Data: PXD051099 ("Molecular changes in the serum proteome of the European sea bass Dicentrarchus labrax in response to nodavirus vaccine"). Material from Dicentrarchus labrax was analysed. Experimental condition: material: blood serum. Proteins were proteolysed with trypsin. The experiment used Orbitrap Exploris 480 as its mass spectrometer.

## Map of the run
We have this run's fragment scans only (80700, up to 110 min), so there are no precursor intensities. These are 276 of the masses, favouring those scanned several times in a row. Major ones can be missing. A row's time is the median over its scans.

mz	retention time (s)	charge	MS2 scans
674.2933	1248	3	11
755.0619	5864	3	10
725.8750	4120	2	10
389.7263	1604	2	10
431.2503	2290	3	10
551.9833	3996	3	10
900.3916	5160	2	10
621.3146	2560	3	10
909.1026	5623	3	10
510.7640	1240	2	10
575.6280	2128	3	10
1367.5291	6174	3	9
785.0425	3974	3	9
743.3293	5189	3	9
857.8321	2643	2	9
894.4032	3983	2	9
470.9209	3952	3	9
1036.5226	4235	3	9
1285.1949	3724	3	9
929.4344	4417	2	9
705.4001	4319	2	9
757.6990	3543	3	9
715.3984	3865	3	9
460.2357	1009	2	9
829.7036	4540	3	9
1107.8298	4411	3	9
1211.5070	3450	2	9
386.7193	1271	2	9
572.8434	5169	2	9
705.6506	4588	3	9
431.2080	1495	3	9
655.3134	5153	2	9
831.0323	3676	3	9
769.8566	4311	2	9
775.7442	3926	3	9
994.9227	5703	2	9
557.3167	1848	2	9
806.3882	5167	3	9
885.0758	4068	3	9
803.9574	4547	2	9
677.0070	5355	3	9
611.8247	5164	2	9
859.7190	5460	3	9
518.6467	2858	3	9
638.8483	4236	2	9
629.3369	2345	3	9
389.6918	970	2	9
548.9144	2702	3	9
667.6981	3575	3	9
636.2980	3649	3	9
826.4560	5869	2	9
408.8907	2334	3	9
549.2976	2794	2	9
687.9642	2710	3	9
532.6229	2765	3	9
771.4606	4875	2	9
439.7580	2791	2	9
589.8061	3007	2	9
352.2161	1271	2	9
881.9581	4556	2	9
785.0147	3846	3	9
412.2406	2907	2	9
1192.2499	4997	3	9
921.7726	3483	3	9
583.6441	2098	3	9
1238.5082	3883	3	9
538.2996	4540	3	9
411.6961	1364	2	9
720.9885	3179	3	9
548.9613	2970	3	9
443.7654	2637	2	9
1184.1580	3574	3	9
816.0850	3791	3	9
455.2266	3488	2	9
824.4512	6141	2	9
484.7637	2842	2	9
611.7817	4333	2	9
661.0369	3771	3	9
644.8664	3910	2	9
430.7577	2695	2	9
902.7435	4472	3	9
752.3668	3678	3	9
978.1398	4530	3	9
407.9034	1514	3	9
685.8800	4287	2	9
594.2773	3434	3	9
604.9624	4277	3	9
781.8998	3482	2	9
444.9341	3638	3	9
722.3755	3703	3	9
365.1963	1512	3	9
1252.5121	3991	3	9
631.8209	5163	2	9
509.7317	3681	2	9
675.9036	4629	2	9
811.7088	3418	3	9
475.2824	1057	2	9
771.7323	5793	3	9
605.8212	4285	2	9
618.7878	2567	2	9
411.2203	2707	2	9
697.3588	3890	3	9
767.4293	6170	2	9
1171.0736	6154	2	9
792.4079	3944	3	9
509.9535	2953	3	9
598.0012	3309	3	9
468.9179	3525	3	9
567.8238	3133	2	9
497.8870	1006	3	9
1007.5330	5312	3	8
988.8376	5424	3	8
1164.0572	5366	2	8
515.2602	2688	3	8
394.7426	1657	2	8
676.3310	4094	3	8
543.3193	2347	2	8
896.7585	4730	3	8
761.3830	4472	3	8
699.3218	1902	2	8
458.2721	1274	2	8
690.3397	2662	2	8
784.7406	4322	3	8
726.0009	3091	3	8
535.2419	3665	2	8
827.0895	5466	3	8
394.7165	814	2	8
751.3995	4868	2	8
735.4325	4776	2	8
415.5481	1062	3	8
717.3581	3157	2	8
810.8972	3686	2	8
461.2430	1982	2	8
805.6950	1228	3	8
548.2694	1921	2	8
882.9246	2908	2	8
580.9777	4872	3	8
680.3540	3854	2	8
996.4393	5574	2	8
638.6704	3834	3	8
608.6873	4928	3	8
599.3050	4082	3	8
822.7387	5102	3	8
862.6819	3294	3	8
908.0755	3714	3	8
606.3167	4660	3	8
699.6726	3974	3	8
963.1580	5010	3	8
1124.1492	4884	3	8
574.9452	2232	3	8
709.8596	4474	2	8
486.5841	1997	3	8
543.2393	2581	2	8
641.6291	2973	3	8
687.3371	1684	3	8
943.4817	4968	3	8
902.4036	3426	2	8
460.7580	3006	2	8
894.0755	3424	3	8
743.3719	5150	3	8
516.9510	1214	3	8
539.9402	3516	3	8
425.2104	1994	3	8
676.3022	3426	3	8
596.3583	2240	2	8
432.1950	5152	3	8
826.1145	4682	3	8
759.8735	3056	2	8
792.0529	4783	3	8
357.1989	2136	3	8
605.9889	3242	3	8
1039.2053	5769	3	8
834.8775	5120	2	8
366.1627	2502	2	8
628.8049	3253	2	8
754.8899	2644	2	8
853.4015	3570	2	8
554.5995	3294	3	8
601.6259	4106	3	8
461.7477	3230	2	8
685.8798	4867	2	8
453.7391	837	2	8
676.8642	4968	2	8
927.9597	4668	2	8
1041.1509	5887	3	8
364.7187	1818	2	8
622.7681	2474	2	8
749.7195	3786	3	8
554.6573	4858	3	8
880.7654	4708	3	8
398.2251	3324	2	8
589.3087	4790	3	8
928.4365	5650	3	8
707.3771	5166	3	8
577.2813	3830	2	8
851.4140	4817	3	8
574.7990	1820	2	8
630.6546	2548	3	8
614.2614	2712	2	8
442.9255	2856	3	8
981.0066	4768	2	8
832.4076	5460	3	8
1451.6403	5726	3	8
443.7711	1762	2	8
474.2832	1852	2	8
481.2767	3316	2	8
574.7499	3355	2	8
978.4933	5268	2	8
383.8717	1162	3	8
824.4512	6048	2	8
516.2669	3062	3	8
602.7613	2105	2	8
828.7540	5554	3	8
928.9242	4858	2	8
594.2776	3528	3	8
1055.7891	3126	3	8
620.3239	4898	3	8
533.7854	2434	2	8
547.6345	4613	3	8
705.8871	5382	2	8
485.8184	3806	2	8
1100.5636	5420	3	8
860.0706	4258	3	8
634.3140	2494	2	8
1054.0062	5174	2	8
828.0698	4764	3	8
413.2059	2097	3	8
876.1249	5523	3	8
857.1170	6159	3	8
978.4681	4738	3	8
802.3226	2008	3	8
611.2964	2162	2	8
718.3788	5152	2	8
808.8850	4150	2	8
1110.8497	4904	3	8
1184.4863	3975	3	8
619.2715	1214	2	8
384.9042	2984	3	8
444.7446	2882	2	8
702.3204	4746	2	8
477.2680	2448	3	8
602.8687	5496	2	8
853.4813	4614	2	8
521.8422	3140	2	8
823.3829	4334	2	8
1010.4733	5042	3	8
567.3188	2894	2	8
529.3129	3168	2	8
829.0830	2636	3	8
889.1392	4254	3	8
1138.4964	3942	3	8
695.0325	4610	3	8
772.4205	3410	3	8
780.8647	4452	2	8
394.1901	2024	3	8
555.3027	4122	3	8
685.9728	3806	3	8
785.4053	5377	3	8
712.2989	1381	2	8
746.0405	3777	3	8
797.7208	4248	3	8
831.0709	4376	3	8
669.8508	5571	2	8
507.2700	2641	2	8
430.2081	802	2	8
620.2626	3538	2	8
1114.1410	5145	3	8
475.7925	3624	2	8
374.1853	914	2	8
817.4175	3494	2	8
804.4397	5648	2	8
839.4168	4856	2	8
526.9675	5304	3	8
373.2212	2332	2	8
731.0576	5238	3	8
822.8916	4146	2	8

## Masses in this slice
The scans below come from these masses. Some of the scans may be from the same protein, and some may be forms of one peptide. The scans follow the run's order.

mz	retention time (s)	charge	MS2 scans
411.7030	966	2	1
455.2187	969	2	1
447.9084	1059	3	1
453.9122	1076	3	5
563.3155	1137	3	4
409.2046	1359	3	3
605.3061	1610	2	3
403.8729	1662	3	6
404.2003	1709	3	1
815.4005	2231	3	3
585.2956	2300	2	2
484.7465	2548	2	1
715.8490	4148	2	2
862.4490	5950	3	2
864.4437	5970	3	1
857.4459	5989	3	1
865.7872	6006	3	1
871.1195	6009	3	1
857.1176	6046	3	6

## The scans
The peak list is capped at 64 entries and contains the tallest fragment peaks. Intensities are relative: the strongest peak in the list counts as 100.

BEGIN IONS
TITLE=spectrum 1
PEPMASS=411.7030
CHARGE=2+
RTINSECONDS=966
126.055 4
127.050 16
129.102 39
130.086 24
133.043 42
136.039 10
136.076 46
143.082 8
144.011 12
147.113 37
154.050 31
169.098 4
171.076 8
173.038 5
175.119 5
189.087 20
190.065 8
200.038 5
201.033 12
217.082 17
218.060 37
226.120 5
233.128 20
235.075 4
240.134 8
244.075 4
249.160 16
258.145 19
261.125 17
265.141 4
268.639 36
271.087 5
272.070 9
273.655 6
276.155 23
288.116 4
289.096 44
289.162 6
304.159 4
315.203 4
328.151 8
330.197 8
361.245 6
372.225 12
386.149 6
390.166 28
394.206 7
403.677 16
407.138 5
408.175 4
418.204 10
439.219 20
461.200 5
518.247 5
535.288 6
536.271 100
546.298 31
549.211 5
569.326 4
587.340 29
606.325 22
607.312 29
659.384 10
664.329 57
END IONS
Hits:
#1 SEAYGPAK | 70%
#2 something else | 30%
From: Serotransferrin (A0A8C4EEN9), if the peptide is right
Assignments: 129.102 y1-H2O, 130.086 y1-NH3, 136.076 imm. Y, 147.113 y1, 189.087 a2, 217.082 b2, 288.116 b3, 315.203 y3, 372.225 y4, 535.288 y5, 606.325 y6

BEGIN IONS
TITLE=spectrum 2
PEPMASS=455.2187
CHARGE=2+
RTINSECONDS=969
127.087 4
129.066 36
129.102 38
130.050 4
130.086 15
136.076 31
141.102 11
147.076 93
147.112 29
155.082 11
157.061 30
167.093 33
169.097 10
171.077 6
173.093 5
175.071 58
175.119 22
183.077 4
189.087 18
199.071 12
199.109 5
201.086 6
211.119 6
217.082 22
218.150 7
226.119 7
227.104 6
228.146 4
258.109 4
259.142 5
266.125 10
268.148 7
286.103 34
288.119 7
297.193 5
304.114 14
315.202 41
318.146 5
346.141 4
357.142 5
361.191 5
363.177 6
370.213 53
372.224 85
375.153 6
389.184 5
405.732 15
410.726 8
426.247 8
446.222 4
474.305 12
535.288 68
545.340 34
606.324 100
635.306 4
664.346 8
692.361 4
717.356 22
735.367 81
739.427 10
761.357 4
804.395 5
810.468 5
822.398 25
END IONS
Hits:
#1 SSEAYGPAK | 99%
From: Serotransferrin (A0A8C4EEN9)
Assignments: 127.087 internal-GP-CO, 129.102 y1-H2O, 130.086 y1-NH3, 136.076 imm. Y, 141.102 internal-PA-CO, 147.076 a2, 147.112 y1, 155.082 internal-GP, 157.061 b2-H2O, 169.097 internal-PA, 173.093 internal-EA-CO, 175.071 b2, 183.077 internal-EA-H2O, 189.087 internal-SE-CO, 199.071 internal-SE-H2O, 201.086 internal-EA, 217.082 internal-SE, 218.150 y2, 226.119 internal-GPA, 268.148 y5^2, 286.103 b3-H2O, 288.119 internal-SEA, 297.193 y3-H2O, 304.114 b3, 315.202 y3, 318.146 internal-YGP, 357.142 b4-H2O, 372.224 y4, 375.153 b4, 389.184 internal-AYGP, 535.288 y5, 606.324 y6, 717.356 y7-H2O, 735.367 y7, 804.395 y8-H2O, 822.398 y8

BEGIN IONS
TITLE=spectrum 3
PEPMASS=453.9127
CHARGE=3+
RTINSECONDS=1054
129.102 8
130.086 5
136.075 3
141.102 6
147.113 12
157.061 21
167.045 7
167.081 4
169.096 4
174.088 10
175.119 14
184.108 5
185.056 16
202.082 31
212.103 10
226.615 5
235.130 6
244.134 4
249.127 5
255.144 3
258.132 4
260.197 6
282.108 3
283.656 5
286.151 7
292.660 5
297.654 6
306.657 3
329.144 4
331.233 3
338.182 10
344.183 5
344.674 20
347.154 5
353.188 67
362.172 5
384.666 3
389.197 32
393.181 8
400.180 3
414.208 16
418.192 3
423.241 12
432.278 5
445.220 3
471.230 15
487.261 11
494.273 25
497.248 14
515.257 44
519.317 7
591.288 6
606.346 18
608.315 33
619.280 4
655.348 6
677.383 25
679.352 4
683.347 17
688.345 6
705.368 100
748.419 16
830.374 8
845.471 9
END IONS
Hits:
#1 REQTPAASSTAIK | 99%
From: Serotransferrin (A0A8C4EEN9)
Assignments: 129.102 y1-H2O, 130.086 y1-NH3, 147.113 y1, 249.127 b4-H2O^2, 258.132 b4^2, 260.197 y2, 286.151 b2, 297.654 b5-H2O^2, 306.657 b5^2, 331.233 y3, 347.154 internal-ASST, 414.208 b3, 423.241 y9^2, 432.278 y4, 487.261 a4, 497.248 b4-H2O, 515.257 b4, 519.317 y5, 606.346 y6, 655.348 a6, 677.383 y7, 683.347 b6, 748.419 y8, 845.471 y9

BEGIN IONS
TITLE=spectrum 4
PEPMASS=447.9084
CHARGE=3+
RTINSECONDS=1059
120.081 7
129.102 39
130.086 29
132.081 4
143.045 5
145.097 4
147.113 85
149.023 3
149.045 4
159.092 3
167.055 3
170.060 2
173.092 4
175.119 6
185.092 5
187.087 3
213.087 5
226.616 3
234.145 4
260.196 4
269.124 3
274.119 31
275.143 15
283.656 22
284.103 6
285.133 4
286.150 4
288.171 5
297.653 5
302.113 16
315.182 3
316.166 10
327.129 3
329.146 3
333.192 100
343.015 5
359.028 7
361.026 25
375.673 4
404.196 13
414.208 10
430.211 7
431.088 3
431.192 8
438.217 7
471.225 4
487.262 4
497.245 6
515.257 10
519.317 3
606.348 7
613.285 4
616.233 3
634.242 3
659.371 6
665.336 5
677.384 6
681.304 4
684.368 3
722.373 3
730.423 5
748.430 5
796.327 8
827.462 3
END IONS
Hits:
#1 REQT[Dehydrated]PAASSTAIK | 50%
#2 something else | 50%
From: Serotransferrin (A0A8C4EEN9), if the peptide is right
Assignments: 129.102 y1-H2O, 130.086 y1-NH3, 147.113 y1, 260.196 y2, 269.124 b2-NH3, 286.150 b2, 297.653 b5^2, 414.208 b3, 497.245 b4, 519.317 y5, 606.348 y6, 659.371 y7-H2O, 665.336 b6, 677.384 y7, 748.430 y8, 827.462 y9-H2O

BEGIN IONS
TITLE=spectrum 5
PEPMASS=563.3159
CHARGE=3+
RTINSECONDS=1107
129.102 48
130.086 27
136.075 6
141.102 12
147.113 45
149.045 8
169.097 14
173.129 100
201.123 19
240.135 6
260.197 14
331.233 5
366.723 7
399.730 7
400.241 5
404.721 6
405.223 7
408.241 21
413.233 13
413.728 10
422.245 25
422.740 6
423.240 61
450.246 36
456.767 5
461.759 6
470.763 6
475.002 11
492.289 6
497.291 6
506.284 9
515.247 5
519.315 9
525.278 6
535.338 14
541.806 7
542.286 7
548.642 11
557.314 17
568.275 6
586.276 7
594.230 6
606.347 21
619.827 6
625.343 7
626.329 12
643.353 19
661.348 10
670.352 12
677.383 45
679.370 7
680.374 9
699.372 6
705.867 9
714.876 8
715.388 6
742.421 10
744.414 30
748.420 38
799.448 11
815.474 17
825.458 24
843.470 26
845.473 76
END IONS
Against scan 3, the neutral mass is about 328.21 Da heavier. Recurring here: that scan's y2, y3, y5, y6, y7, y8, y9 and y9^2. Shifted by that mass, divided by the ion's charge: scan 3's b3 to 742.421 (b6 here), b4 to 843.470 (b7 here), b5^2 to 470.763 (b8^2 here).
Hits:
#1 SLKREQTPAASSTAIK | 99%
From: Serotransferrin (A0A8C4EEN9)
Assignments: 129.102 y1-H2O, 130.086 y1-NH3, 141.102 internal-PA-CO, 147.113 y1, 169.097 internal-PA, 173.129 a2, 201.123 b2, 240.135 internal-PAA, 260.197 y2, 331.233 y3, 413.233 b7-H2O^2, 413.728 b7-NH3^2, 423.240 y9^2, 461.759 b8-H2O^2, 470.763 b8^2, 506.284 b9^2, 515.247 internal-PAASST, 519.315 y5, 541.806 b10^2, 557.314 precursor-H2O^3, 606.347 y6, 619.827 b12-H2O^2, 670.352 b13-H2O^2, 677.383 y7, 705.867 b14-H2O^2, 714.876 b14^2, 742.421 b6, 744.414 y14^2, 748.420 y8, 815.474 a7, 825.458 b7-H2O, 843.470 b7, 845.473 y9

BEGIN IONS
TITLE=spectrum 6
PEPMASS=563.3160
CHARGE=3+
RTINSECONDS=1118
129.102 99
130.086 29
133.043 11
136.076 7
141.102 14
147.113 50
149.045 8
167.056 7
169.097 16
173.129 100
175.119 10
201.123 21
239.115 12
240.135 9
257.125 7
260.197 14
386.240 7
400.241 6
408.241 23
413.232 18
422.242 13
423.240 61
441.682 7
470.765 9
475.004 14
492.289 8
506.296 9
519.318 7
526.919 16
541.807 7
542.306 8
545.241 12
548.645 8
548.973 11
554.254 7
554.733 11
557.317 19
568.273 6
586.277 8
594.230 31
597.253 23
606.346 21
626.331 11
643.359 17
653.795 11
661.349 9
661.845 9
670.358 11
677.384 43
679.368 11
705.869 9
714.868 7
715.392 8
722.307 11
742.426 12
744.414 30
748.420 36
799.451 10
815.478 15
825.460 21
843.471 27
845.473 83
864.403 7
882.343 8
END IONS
Same precursor as scan 5 and at about the same time. The peaks in common include scan 5's y2, y5, y6, y7, y8, y9, y9^2 and y14^2.
Hits:
#1 SLKREQTPAASSTAIK | 99%
From: Serotransferrin (A0A8C4EEN9)
Assignments: 129.102 y1-H2O, 130.086 y1-NH3, 141.102 internal-PA-CO, 147.113 y1, 169.097 internal-PA, 173.129 a2, 201.123 b2, 240.135 internal-PAA, 260.197 y2, 413.232 b7-H2O^2, 422.242 b7^2, 423.240 y9^2, 470.765 b8^2, 519.318 y5, 541.807 b10^2, 542.306 internal-KREQ, 557.317 precursor-H2O^3, 606.346 y6, 670.358 b13-H2O^2, 677.384 y7, 705.869 b14-H2O^2, 742.426 b6, 744.414 y14^2, 748.420 y8, 815.478 a7, 825.460 b7-H2O, 843.471 b7, 845.473 y9

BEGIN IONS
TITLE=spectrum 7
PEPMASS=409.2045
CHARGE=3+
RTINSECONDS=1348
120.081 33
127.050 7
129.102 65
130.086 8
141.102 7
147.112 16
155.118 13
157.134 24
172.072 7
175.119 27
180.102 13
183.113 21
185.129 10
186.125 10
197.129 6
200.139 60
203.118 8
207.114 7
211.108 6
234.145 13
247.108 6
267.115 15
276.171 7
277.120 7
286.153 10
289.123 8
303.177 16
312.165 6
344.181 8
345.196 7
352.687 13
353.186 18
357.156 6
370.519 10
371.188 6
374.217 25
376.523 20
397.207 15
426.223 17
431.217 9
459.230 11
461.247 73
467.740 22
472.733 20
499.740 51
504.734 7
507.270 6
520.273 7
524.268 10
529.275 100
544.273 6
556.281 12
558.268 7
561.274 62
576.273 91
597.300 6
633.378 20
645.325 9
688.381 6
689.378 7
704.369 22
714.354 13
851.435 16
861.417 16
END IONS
Hits:
#1 NLM[Oxidation]FKDSAQR | 99%
From: Serotransferrin (A0A8C4EEN9)
Assignments: 120.081 imm. F, 175.119 y1, 200.139 a2, 211.108 b2-NH3, 276.171 internal-FK, 286.153 y2-NH3, 303.177 y2, 352.687 y6^2, 357.156 b3-H2O, 371.188 y9^3, 374.217 y3, 426.223 y7^2, 461.247 y4, 467.740 y8-CH4SO^2, 499.740 y8^2, 556.281 y9^2, 558.268 y5-H2O, 576.273 y5, 704.369 y6, 851.435 y7

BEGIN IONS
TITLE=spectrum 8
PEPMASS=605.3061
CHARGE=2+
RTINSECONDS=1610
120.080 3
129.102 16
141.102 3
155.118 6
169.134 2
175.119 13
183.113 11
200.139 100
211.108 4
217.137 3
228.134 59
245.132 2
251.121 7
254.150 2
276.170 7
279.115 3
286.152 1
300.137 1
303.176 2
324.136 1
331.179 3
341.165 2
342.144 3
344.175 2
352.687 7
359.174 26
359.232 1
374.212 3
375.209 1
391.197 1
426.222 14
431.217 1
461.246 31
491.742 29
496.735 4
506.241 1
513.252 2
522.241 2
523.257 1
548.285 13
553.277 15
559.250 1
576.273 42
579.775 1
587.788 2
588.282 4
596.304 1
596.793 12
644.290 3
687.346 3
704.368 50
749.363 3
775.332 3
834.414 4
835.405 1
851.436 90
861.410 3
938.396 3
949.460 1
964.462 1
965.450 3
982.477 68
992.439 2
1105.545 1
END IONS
Compared with scan 7, the neutral mass is about 15.99 Da lighter. The peaks in common include that scan's y2, y3, y4, y5, y6, y6^2, y7 and y7^2. Shifted by that mass, divided by the ion's charge: scan 7's y8^2 to 491.742, y9^2 to 548.285.
Hits:
#1 NLMFKDSAQR | 99%
From: Serotransferrin (A0A8C4EEN9)
Assignments: 120.080 imm. F, 175.119 y1, 200.139 a2, 211.108 b2-NH3, 217.137 internal-LM-CO, 228.134 b2, 245.132 internal-LM, 251.121 internal-MF-CO, 276.170 internal-FK, 279.115 internal-MF, 286.152 y2-NH3, 303.176 y2, 331.179 a3, 341.165 b3-H2O, 344.175 y6-NH3^2, 352.687 y6^2, 359.174 b3, 374.212 y3, 391.197 internal-FKD, 426.222 y7^2, 461.246 y4, 491.742 y8^2, 506.241 b4, 522.241 internal-MFKD, 548.285 y9^2, 559.250 y5-NH3, 576.273 y5, 596.304 precursor-H2O^2, 596.793 precursor-NH3^2, 687.346 y6-NH3, 704.368 y6, 749.363 b6, 834.414 y7-NH3, 851.436 y7, 964.462 y8-H2O, 965.450 y8-NH3, 982.477 y8

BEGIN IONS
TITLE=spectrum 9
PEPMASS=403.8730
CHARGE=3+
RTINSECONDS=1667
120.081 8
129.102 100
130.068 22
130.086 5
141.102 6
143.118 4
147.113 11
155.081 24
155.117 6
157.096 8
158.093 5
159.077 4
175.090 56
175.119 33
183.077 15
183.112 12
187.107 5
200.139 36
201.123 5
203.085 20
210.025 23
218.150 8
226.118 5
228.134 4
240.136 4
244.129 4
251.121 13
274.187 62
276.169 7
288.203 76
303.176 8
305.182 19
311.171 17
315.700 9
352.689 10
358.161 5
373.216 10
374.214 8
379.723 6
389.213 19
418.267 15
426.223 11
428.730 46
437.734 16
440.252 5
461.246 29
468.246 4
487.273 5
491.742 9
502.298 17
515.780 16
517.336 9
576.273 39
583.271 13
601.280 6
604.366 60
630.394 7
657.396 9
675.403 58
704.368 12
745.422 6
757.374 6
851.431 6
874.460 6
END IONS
The same neutral mass as scan 8, at another charge. The peaks in common include that scan's y3, y4, y5, y6, y6^2, y7, y7^2 and y8^2.
Hits:
#1 NLMFKDSAQR | 99%
From: Serotransferrin (A0A8C4EEN9)
Assignments: 120.081 imm. F, 158.093 y1-NH3, 175.119 y1, 200.139 a2, 228.134 b2, 303.176 y2, 352.689 y6^2, 374.214 y3, 426.223 y7^2, 461.246 y4, 491.742 y8^2, 576.273 y5, 704.368 y6, 851.431 y7
Apparently also in the isolation window: MASVLSAK, charge 2, m/z 403.73; its peaks: 147.113 y1, 203.085 b2, 218.150 y2, 305.182 y3, 418.267 y4, 517.336 y5, 604.366 y6, 675.403 y7

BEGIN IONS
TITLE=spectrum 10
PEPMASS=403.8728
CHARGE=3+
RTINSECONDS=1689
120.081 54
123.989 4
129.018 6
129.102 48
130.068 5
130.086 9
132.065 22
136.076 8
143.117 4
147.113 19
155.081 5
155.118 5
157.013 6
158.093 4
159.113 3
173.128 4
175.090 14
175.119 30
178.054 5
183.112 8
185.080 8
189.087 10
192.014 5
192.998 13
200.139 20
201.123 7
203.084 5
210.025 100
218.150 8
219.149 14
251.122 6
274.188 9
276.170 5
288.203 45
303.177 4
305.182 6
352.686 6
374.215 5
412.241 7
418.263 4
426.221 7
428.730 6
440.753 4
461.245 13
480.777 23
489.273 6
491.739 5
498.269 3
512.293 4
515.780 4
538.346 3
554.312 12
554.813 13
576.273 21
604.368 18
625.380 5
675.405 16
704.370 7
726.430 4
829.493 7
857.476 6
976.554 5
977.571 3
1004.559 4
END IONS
The same precursor as scan 9 and at about the same time. The peaks in common include that scan's y2, y3, y4, y5, y6, y6^2, y7^2 and y8^2.
Hits:
#1 NLMFKDSAQR | 99%
From: Serotransferrin (A0A8C4EEN9)
Assignments: 120.081 imm. F, 158.093 y1-NH3, 175.119 y1, 200.139 a2, 303.177 y2, 352.686 y6^2, 374.215 y3, 426.221 y7^2, 461.245 y4, 491.739 y8^2, 576.273 y5, 704.370 y6
Apparently also in the isolation window: MASVLSAK, charge 2, m/z 403.73; its peaks: 147.113 y1, 203.084 b2, 218.150 y2, 305.182 y3, 418.263 y4, 604.368 y6, 675.405 y7

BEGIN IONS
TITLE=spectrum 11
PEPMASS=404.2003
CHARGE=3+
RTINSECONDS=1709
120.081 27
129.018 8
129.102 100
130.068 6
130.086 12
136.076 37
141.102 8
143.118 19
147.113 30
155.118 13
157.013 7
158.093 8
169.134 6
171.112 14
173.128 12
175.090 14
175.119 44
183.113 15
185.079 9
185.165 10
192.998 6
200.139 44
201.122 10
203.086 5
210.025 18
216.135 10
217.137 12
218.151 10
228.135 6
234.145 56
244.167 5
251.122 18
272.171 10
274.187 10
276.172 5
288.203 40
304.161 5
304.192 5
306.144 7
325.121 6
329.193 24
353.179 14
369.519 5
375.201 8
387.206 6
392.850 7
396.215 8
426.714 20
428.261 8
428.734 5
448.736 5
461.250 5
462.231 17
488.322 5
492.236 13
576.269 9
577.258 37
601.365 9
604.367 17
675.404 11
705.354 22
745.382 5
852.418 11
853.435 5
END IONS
Against scan 8, this peptide measures about 0.98 Da heavier. Shared peaks include scan 8's b2 and y1. Moved by the same mass: scan 8's y2 to 304.161, y3 to 375.201, y4 to 462.231, y5 to 577.258, y6 to 705.354.
Hits:
#1 NLMFKDSAQ[Deamidated]R | 99%
From: Serotransferrin (A0A8C4EEN9)
Assignments: 120.081 imm. F, 158.093 y1-NH3, 175.119 y1, 200.139 a2, 228.135 b2, 304.161 y2, 353.179 y6^2, 375.201 y3, 426.714 y7^2, 462.231 y4, 492.236 y8^2, 577.258 y5, 705.354 y6, 852.418 y7

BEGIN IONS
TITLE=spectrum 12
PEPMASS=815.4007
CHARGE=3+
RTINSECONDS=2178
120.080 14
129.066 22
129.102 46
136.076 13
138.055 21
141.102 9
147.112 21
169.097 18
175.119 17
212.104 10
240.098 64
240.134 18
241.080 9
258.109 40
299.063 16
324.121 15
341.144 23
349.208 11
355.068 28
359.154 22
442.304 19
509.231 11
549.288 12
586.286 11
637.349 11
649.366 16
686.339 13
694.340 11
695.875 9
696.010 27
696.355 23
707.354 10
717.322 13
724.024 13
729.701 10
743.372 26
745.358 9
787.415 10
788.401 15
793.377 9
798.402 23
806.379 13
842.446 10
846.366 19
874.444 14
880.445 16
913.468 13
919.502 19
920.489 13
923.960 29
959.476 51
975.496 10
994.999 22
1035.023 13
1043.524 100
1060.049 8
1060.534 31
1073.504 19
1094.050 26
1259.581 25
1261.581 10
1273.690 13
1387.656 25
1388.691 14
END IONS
Hits:
#1 EQTPAASSTAIKWC[Carbamidomethyl]AVGHAETTK | 99%
From: Serotransferrin (A0A8C4EEN9)
Assignments: 129.102 y1-H2O, 141.102 internal-PA-CO, 147.112 y1, 169.097 internal-PA, 240.098 b2-H2O, 240.134 internal-PAA, 241.080 b2-NH3, 258.109 b2, 341.144 b3-H2O, 349.208 y3, 359.154 b3, 509.231 b5-H2O, 549.288 y5, 686.339 y6, 694.340 y12^2, 729.701 y21^3, 743.372 y7, 793.377 b15-NH3^2, 842.446 y8, 880.445 y16^2, 913.468 y9, 923.960 y17^2, 959.476 y18^2, 994.999 y19^2, 1035.023 y20-NH3^2, 1043.524 y20^2, 1073.504 y10, 1094.050 y21^2, 1259.581 y11, 1387.656 y12

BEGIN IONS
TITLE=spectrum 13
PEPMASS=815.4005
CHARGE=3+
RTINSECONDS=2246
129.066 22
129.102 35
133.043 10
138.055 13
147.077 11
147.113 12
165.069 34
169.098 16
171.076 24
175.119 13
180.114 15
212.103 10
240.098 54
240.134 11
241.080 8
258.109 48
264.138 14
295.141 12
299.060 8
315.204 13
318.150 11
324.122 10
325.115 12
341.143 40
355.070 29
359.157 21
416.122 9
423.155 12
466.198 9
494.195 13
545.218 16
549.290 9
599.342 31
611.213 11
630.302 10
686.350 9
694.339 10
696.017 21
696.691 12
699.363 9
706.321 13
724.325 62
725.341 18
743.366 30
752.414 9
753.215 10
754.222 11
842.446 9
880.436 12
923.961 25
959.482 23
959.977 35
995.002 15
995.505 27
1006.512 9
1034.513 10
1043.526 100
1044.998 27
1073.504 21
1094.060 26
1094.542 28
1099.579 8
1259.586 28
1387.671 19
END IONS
Same precursor as scan 12. Shared peaks include that scan's y12, y12^2, y16^2, y17^2, y18^2, y19^2, y20^2 and y21^2.
Hits:
#1 EQTPAASSTAIKWC[Carbamidomethyl]AVGHAETTK | 99%
From: Serotransferrin (A0A8C4EEN9)
Assignments: 129.102 y1-H2O, 133.043 imm. C(cam), 147.113 y1, 169.098 internal-PA, 240.098 b2-H2O, 240.134 internal-PAA, 241.080 b2-NH3, 258.109 b2, 341.143 b3-H2O, 359.157 b3, 549.290 y5, 630.302 y11^2, 686.350 y6, 694.339 y12^2, 696.017 y20^3, 743.366 y7, 842.446 y8, 880.436 y16^2, 923.961 y17^2, 959.482 y18^2, 959.977 y18^2 isotope, 995.002 y19^2, 995.505 y19^2 isotope, 1034.513 y20-H2O^2, 1043.526 y20^2, 1073.504 y10, 1094.060 y21^2, 1259.586 y11, 1387.671 y12

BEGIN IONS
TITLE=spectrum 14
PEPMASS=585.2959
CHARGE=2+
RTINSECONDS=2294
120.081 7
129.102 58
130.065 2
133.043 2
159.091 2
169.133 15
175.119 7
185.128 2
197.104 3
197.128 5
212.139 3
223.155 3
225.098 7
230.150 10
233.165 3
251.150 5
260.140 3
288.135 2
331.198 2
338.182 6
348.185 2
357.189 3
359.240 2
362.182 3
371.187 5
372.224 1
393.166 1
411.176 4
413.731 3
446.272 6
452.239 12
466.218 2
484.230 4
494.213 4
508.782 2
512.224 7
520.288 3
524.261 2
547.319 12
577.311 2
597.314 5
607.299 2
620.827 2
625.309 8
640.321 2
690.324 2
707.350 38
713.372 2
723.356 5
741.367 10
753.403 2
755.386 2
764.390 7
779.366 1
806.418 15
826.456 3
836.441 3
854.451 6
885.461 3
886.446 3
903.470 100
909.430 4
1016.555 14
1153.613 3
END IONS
Hits:
#1 LFSSEAYGPAK | 30%
#2 something else | 70%
From: Serotransferrin (A0A8C4EEN9), if the peptide is right
Assignments: 120.081 imm. F, 129.102 y1-H2O, 233.165 a2, 348.185 b3, 372.224 y4, 909.430 y9

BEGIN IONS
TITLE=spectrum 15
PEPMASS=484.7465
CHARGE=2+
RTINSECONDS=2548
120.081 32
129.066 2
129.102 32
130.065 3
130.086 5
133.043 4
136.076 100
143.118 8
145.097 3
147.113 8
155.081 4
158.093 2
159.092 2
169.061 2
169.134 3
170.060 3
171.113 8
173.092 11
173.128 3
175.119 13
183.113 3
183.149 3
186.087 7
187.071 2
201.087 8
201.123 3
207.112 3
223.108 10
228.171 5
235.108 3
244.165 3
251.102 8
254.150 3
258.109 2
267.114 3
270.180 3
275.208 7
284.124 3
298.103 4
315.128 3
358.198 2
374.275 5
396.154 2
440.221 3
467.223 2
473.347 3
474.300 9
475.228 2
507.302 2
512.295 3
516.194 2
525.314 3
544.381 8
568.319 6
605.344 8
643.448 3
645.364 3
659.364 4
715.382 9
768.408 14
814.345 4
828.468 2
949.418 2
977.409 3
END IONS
Hits:
#1 AEYMSIVR | 95%
From: Serotransferrin (A0A8C4EEN9)
Assignments: 136.076 imm. Y, 158.093 y1-NH3, 173.092 a2, 175.119 y1, 201.087 b2, 440.221 y7-H2O^2, 474.300 y4, 605.344 y5, 768.408 y6

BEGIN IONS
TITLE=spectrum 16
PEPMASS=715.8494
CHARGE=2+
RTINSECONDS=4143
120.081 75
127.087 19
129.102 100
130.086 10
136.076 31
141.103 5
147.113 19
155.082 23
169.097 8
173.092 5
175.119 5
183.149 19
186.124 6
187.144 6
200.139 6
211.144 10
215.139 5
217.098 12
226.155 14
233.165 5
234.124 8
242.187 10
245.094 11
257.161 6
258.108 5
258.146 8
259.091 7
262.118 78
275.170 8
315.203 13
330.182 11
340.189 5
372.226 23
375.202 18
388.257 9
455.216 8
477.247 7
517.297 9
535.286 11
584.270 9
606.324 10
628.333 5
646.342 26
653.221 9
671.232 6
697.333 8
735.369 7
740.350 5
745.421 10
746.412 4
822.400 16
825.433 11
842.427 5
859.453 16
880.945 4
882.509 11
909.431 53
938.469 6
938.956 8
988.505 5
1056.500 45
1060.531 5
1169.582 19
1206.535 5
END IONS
Compared with scan 2, this peptide measures about 521.26 Da heavier. Recurring here: scan 2's y1, y3, y4, y5, y6, y7 and y8.
Hits:
#1 FNLFSSEAYGPAK | 99%
From: Serotransferrin (A0A8C4EEN9)
Assignments: 120.081 imm. F, 127.087 internal-GP-CO, 129.102 y1-H2O, 130.086 y1-NH3, 136.076 imm. Y, 141.103 internal-PA-CO, 147.113 y1, 155.082 internal-GP, 169.097 internal-PA, 200.139 y2-H2O, 234.124 a2, 245.094 b2-NH3, 262.118 b2, 315.203 y3, 372.226 y4, 375.202 b3, 455.216 y9^2, 535.286 y5, 606.324 y6, 735.369 y7, 822.400 y8, 909.431 y9, 1056.500 y10, 1169.582 y11

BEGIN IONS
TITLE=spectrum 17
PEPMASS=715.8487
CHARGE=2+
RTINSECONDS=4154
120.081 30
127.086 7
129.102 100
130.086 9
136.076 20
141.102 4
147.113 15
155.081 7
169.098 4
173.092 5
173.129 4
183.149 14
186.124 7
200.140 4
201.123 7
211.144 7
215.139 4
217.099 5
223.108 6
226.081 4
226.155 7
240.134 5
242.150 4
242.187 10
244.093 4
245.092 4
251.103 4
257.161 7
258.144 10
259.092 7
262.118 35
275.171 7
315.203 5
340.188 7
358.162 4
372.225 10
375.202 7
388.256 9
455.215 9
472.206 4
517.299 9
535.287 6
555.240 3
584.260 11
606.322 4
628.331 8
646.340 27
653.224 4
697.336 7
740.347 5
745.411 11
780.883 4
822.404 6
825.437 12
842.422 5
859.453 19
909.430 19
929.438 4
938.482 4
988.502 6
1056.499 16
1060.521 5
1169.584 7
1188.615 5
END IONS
Same precursor as scan 16 and at about the same time. Recurring here: scan 16's y4, y5, y6, y8, y9, y9^2, y10 and y11.
Hits:
#1 FNLFSSEAYGPAK | 99%
From: Serotransferrin (A0A8C4EEN9)
Assignments: 120.081 imm. F, 129.102 y1-H2O, 130.086 y1-NH3, 136.076 imm. Y, 147.113 y1, 200.140 y2-H2O, 201.123 y2-NH3, 245.092 b2-NH3, 262.118 b2, 315.203 y3, 372.225 y4, 375.202 b3, 455.215 y9^2, 535.287 y5, 606.322 y6, 822.404 y8, 909.430 y9, 1056.499 y10, 1169.584 y11

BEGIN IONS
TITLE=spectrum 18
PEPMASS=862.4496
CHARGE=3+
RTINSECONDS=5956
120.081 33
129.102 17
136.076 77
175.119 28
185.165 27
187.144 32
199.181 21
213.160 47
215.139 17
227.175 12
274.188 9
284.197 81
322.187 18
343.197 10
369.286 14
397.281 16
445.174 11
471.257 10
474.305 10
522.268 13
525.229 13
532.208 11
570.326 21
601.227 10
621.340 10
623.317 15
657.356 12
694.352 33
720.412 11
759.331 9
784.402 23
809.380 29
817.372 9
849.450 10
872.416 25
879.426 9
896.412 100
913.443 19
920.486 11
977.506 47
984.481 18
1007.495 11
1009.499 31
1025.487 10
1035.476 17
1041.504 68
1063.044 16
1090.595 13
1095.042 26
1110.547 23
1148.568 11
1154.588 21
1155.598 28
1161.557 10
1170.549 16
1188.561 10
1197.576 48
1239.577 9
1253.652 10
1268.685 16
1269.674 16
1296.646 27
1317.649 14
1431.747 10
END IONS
Hits:
#1 LVALPPNTDSFLYLGAEYM[Oxidation]SIVR | 99%
From: Serotransferrin (A0A8C4EEN9)
Assignments: 120.081 imm. F, 136.076 imm. Y, 175.119 y1, 185.165 a2, 213.160 b2, 274.188 y2, 284.197 b3, 369.286 a4, 397.281 b4, 474.305 y4, 525.229 internal-PPNTD, 621.340 y5, 784.402 y6, 849.450 y7-CH4SO, 896.412 y7-NH3, 913.443 y7, 920.486 y8-CH4SO, 977.506 y9-CH4SO, 984.481 y8, 1041.504 y9, 1090.595 y10-CH4SO, 1095.042 y19^2, 1154.588 y10, 1155.598 b11, 1253.652 y11-CH4SO, 1268.685 b12, 1317.649 y11, 1431.747 b13
Apparently also in the isolation window: TLQGAVSPMTDSVVSTISDATAEFR, charge 3, m/z 861.76; its peaks: 215.139 b2, 322.187 y2, 343.197 b3, 471.257 b5, 522.268 y4, 570.326 b6, 623.317 y5, 657.356 b7, 694.352 y6, 809.380 y7, 1009.499 y9, 1110.547 y10, 1188.561 b12, 1197.576 y11, 1296.646 y12

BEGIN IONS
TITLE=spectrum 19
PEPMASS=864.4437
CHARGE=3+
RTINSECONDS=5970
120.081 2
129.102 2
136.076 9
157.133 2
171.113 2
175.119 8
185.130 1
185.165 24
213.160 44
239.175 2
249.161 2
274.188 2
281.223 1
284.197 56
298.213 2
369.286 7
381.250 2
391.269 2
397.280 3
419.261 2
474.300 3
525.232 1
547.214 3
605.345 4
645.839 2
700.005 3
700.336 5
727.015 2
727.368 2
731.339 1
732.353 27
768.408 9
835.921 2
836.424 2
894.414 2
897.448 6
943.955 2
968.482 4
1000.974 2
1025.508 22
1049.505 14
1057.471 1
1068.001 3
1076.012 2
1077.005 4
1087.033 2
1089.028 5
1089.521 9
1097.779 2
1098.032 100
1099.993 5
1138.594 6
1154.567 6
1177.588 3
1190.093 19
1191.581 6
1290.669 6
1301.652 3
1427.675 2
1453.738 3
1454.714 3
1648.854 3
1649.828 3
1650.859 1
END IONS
Compared with scan 18, the neutral mass is about 5.98 Da heavier. Recurring here: that scan's b2, b3, b4, y1, y2 and y4. Shifted by that mass, divided by the ion's charge: that scan's y19^2 to 1098.032.
Hits:
#1 LVALPPNTDSFLYLGAEYMSIVR with a sodium ion in place of a proton (+21.982 Da); the site is not settled | 90%
From: Serotransferrin (A0A8C4EEN9)
Assignments: 120.081 imm. F, 136.076 imm. Y, 157.133 internal-AL-CO, 171.113 internal-VA, 175.119 y1, 185.130 internal-AL, 185.165 a2, 213.160 b2, 274.188 y2, 284.197 b3, 369.286 a4, 381.250 internal-VALP, 397.280 b4, 474.300 y4, 547.214 internal-PPNTD[Cation:Na], 605.345 y5, 768.408 y6, 897.448 y7, 943.955 y16^2, 968.482 y8, 1000.974 y17^2, 1025.508 y9, 1049.505 y18^2, 1089.028 y19-H2O^2, 1089.521 y19-NH3^2, 1098.032 y19^2, 1138.594 y10, 1154.567 y20^2, 1177.588 b11, 1190.093 y21^2, 1290.669 b12, 1301.652 y11, 1453.738 b13, 1648.854 y14

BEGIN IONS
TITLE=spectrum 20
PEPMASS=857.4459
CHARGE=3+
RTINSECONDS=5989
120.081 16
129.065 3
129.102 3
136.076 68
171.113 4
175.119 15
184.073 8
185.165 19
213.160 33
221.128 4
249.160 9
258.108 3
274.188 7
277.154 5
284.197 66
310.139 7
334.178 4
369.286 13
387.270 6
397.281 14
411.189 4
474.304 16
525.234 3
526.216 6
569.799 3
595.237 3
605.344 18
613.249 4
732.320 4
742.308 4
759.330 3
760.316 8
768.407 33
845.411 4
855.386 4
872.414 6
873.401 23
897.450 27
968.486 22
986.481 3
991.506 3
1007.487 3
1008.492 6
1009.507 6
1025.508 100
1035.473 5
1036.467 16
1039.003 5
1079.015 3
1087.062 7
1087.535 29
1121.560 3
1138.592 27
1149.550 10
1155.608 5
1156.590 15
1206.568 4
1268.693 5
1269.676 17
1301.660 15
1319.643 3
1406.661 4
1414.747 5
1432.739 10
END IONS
Against scan 18, this peptide measures about 15.01 Da lighter. The peaks in common include scan 18's b2, b3, b4, y1, y2 and y4. Moved by the same mass, divided by the ion's charge: that scan's y19^2 to 1087.535.
Hits:
#1 LVALPPN[Deamidated]TDSFLYLGAEYMSIVR | 90%
From: Serotransferrin (A0A8C4EEN9)
Assignments: 120.081 imm. F, 129.065 internal-GA, 136.076 imm. Y, 171.113 internal-VA, 175.119 y1, 185.165 a2, 213.160 b2, 249.160 internal-LY-CO, 258.108 internal-GAE, 274.188 y2, 277.154 internal-LY, 284.197 b3, 310.139 internal-PPN[Deamidated], 334.178 internal-YLG, 369.286 a4, 387.270 y3, 397.281 b4, 411.189 internal-PPN[Deamidated]T, 474.304 y4, 526.216 internal-PPN[Deamidated]TD, 569.799 y10^2, 605.344 y5, 613.249 internal-PPN[Deamidated]TDS, 768.407 y6, 897.450 y7, 968.486 y8, 991.506 b10-H2O, 1025.508 y9, 1039.003 y18^2, 1079.015 y19-NH3^2, 1087.535 y19^2, 1121.560 y10-NH3, 1138.592 y10, 1156.590 b11, 1269.676 b12, 1301.660 y11, 1414.747 y12, 1432.739 b13

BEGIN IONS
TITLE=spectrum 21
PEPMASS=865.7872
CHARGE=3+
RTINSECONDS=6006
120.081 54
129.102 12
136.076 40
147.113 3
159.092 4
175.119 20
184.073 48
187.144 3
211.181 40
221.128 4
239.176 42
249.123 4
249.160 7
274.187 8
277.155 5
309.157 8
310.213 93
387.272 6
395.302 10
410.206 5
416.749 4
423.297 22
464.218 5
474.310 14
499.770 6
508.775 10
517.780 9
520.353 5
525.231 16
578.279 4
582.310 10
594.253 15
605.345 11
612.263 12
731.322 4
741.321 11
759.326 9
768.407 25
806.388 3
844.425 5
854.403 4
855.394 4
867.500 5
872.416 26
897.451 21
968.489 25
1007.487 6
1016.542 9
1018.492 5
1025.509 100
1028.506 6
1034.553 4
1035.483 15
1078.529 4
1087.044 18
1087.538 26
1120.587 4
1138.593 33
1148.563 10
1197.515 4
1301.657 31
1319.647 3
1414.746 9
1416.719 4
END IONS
Relative to scan 19, the neutral mass is about 4.03 Da heavier. The peaks in common include that scan's y2, y5, y6, y7, y8, y9, y10 and y11.
Hits:
#1 [Delta:H(2)C(2)]-LVALPPNTDSFLYLGAEYMSIVR | 90%
From: Serotransferrin (A0A8C4EEN9)
Assignments: 120.081 imm. F, 136.076 imm. Y, 175.119 y1, 211.181 a2, 239.176 b2, 249.160 internal-LY-CO, 274.187 y2, 277.155 internal-LY, 309.157 internal-PPN, 310.213 b3, 387.272 y3, 395.302 a4, 410.206 internal-PPNT, 423.297 b4, 520.353 b5, 525.231 internal-PPNTD, 605.345 y5, 612.263 internal-PPNTDS, 768.407 y6, 897.451 y7, 968.489 y8, 1016.542 b10-H2O, 1025.509 y9, 1034.553 b10, 1078.529 y19-NH3^2, 1087.044 y19^2, 1087.538 y19^2 isotope, 1120.587 y10-H2O, 1138.593 y10, 1301.657 y11, 1414.746 y12

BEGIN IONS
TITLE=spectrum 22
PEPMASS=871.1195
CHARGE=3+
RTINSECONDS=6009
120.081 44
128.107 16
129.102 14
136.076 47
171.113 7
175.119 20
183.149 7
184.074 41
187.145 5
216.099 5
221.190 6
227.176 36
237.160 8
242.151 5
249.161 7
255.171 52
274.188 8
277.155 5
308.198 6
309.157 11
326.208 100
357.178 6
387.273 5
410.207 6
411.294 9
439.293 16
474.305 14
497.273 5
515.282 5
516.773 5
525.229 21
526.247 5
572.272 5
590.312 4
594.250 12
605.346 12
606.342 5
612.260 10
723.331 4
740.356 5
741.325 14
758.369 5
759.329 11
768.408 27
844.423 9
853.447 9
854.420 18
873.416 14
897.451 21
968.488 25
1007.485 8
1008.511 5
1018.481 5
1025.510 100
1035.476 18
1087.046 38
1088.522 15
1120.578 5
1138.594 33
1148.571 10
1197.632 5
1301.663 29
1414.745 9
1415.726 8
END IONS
Compared with scan 21, the neutral mass is about 16.00 Da heavier. Shared peaks include that scan's y6, y7, y8, y9, y10, y11, y12 and y19^2. Shifted by that mass: that scan's b2 to 255.171, b3 to 326.208, b4 to 439.293.
Hits:
#1 [Acetyl]-LVALPPNTDSFLYLGAEYMSIVR | 85%
#2 something else | 15%
From: Serotransferrin (A0A8C4EEN9)
Assignments: 120.081 imm. F, 128.107 a1, 136.076 imm. Y, 171.113 internal-VA, 175.119 y1, 216.099 internal-NT, 227.176 a2, 237.160 b2-H2O, 242.151 internal-LGA, 249.161 internal-LY-CO, 255.171 b2, 274.188 y2, 277.155 internal-LY, 308.198 b3-H2O, 309.157 internal-PPN, 326.208 b3, 387.273 y3, 410.207 internal-PPNT, 411.294 a4, 439.293 b4, 474.305 y4, 525.229 internal-PPNTD, 605.346 y5, 612.260 internal-PPNTDS, 768.408 y6, 897.451 y7, 968.488 y8, 1025.510 y9, 1087.046 y19^2, 1120.578 y10-H2O, 1138.594 y10, 1301.663 y11, 1414.745 y12

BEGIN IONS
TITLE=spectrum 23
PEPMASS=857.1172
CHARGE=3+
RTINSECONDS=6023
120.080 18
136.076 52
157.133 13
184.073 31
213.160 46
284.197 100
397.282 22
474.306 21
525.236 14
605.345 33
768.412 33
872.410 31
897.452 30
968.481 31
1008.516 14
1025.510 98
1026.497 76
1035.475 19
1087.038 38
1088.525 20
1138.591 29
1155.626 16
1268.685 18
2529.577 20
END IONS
Against scan 20, the neutral mass is about 0.99 Da lighter. The peaks in common include scan 20's b4, y4, y5, y6, y7, y8, y9 and y10. Shifted by that mass, divided by the ion's charge: that scan's b11 to 1155.626, b12 to 1268.685, y19^2 to 1087.038.
Hits:
#1 LVALPPNTDSFLYLGAEYMSIVR | 99%
From: Serotransferrin (A0A8C4EEN9)
Assignments: 120.080 imm. F, 136.076 imm. Y, 213.160 b2, 284.197 b3, 397.282 b4, 474.306 y4, 605.345 y5, 768.412 y6, 897.452 y7, 968.481 y8, 1025.510 y9, 1087.038 y19^2, 1138.591 y10, 1155.626 b11, 1268.685 b12

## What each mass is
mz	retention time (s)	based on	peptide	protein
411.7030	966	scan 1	SEAYGPAK (uncertain)	Serotransferrin (A0A8C4EEN9), if the peptide is right
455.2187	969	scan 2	SSEAYGPAK	Serotransferrin (A0A8C4EEN9)
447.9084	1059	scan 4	REQT[Dehydrated]PAASSTAIK (only a guess)	Serotransferrin (A0A8C4EEN9), if the peptide is right
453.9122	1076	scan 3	REQTPAASSTAIK	Serotransferrin (A0A8C4EEN9)
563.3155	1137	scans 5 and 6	SLKREQTPAASSTAIK	Serotransferrin (A0A8C4EEN9)
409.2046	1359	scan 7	NLM[Oxidation]FKDSAQR	Serotransferrin (A0A8C4EEN9)
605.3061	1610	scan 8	NLMFKDSAQR	Serotransferrin (A0A8C4EEN9)
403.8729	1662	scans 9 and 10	NLMFKDSAQR	Serotransferrin (A0A8C4EEN9)
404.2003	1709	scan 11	NLMFKDSAQ[Deamidated]R	Serotransferrin (A0A8C4EEN9)
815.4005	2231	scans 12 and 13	EQTPAASSTAIKWC[Carbamidomethyl]AVGHAETTK	Serotransferrin (A0A8C4EEN9)
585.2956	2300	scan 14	LFSSEAYGPAK (only a guess)	Serotransferrin (A0A8C4EEN9), if the peptide is right
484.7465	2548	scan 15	AEYMSIVR	Serotransferrin (A0A8C4EEN9)
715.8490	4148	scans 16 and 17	FNLFSSEAYGPAK	Serotransferrin (A0A8C4EEN9)
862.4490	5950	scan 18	LVALPPNTDSFLYLGAEYM[Oxidation]SIVR	Serotransferrin (A0A8C4EEN9)
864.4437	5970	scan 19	LVALPPNTDSFLYLGAEYMSIVR with a sodium ion in place of a proton (+21.982 Da); the site is not settled	Serotransferrin (A0A8C4EEN9)
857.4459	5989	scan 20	LVALPPN[Deamidated]TDSFLYLGAEYMSIVR	Serotransferrin (A0A8C4EEN9)
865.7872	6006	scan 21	[Delta:H(2)C(2)]-LVALPPNTDSFLYLGAEYMSIVR	Serotransferrin (A0A8C4EEN9)
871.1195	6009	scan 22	[Acetyl]-LVALPPNTDSFLYLGAEYMSIVR	Serotransferrin (A0A8C4EEN9)
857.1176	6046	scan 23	LVALPPNTDSFLYLGAEYMSIVR	Serotransferrin (A0A8C4EEN9)

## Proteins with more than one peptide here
- Scans 2, 3, 5, 6, 7, 8, 9, 10, 11, 12, 13, 15, 16, 17, 18, 19, 20, 21, 22 and 23: 8 peptides of Serotransferrin (A0A8C4EEN9). These scans cover residues 281-353 of its 685 residues. Scans 1, 4 and 14 may belong here too.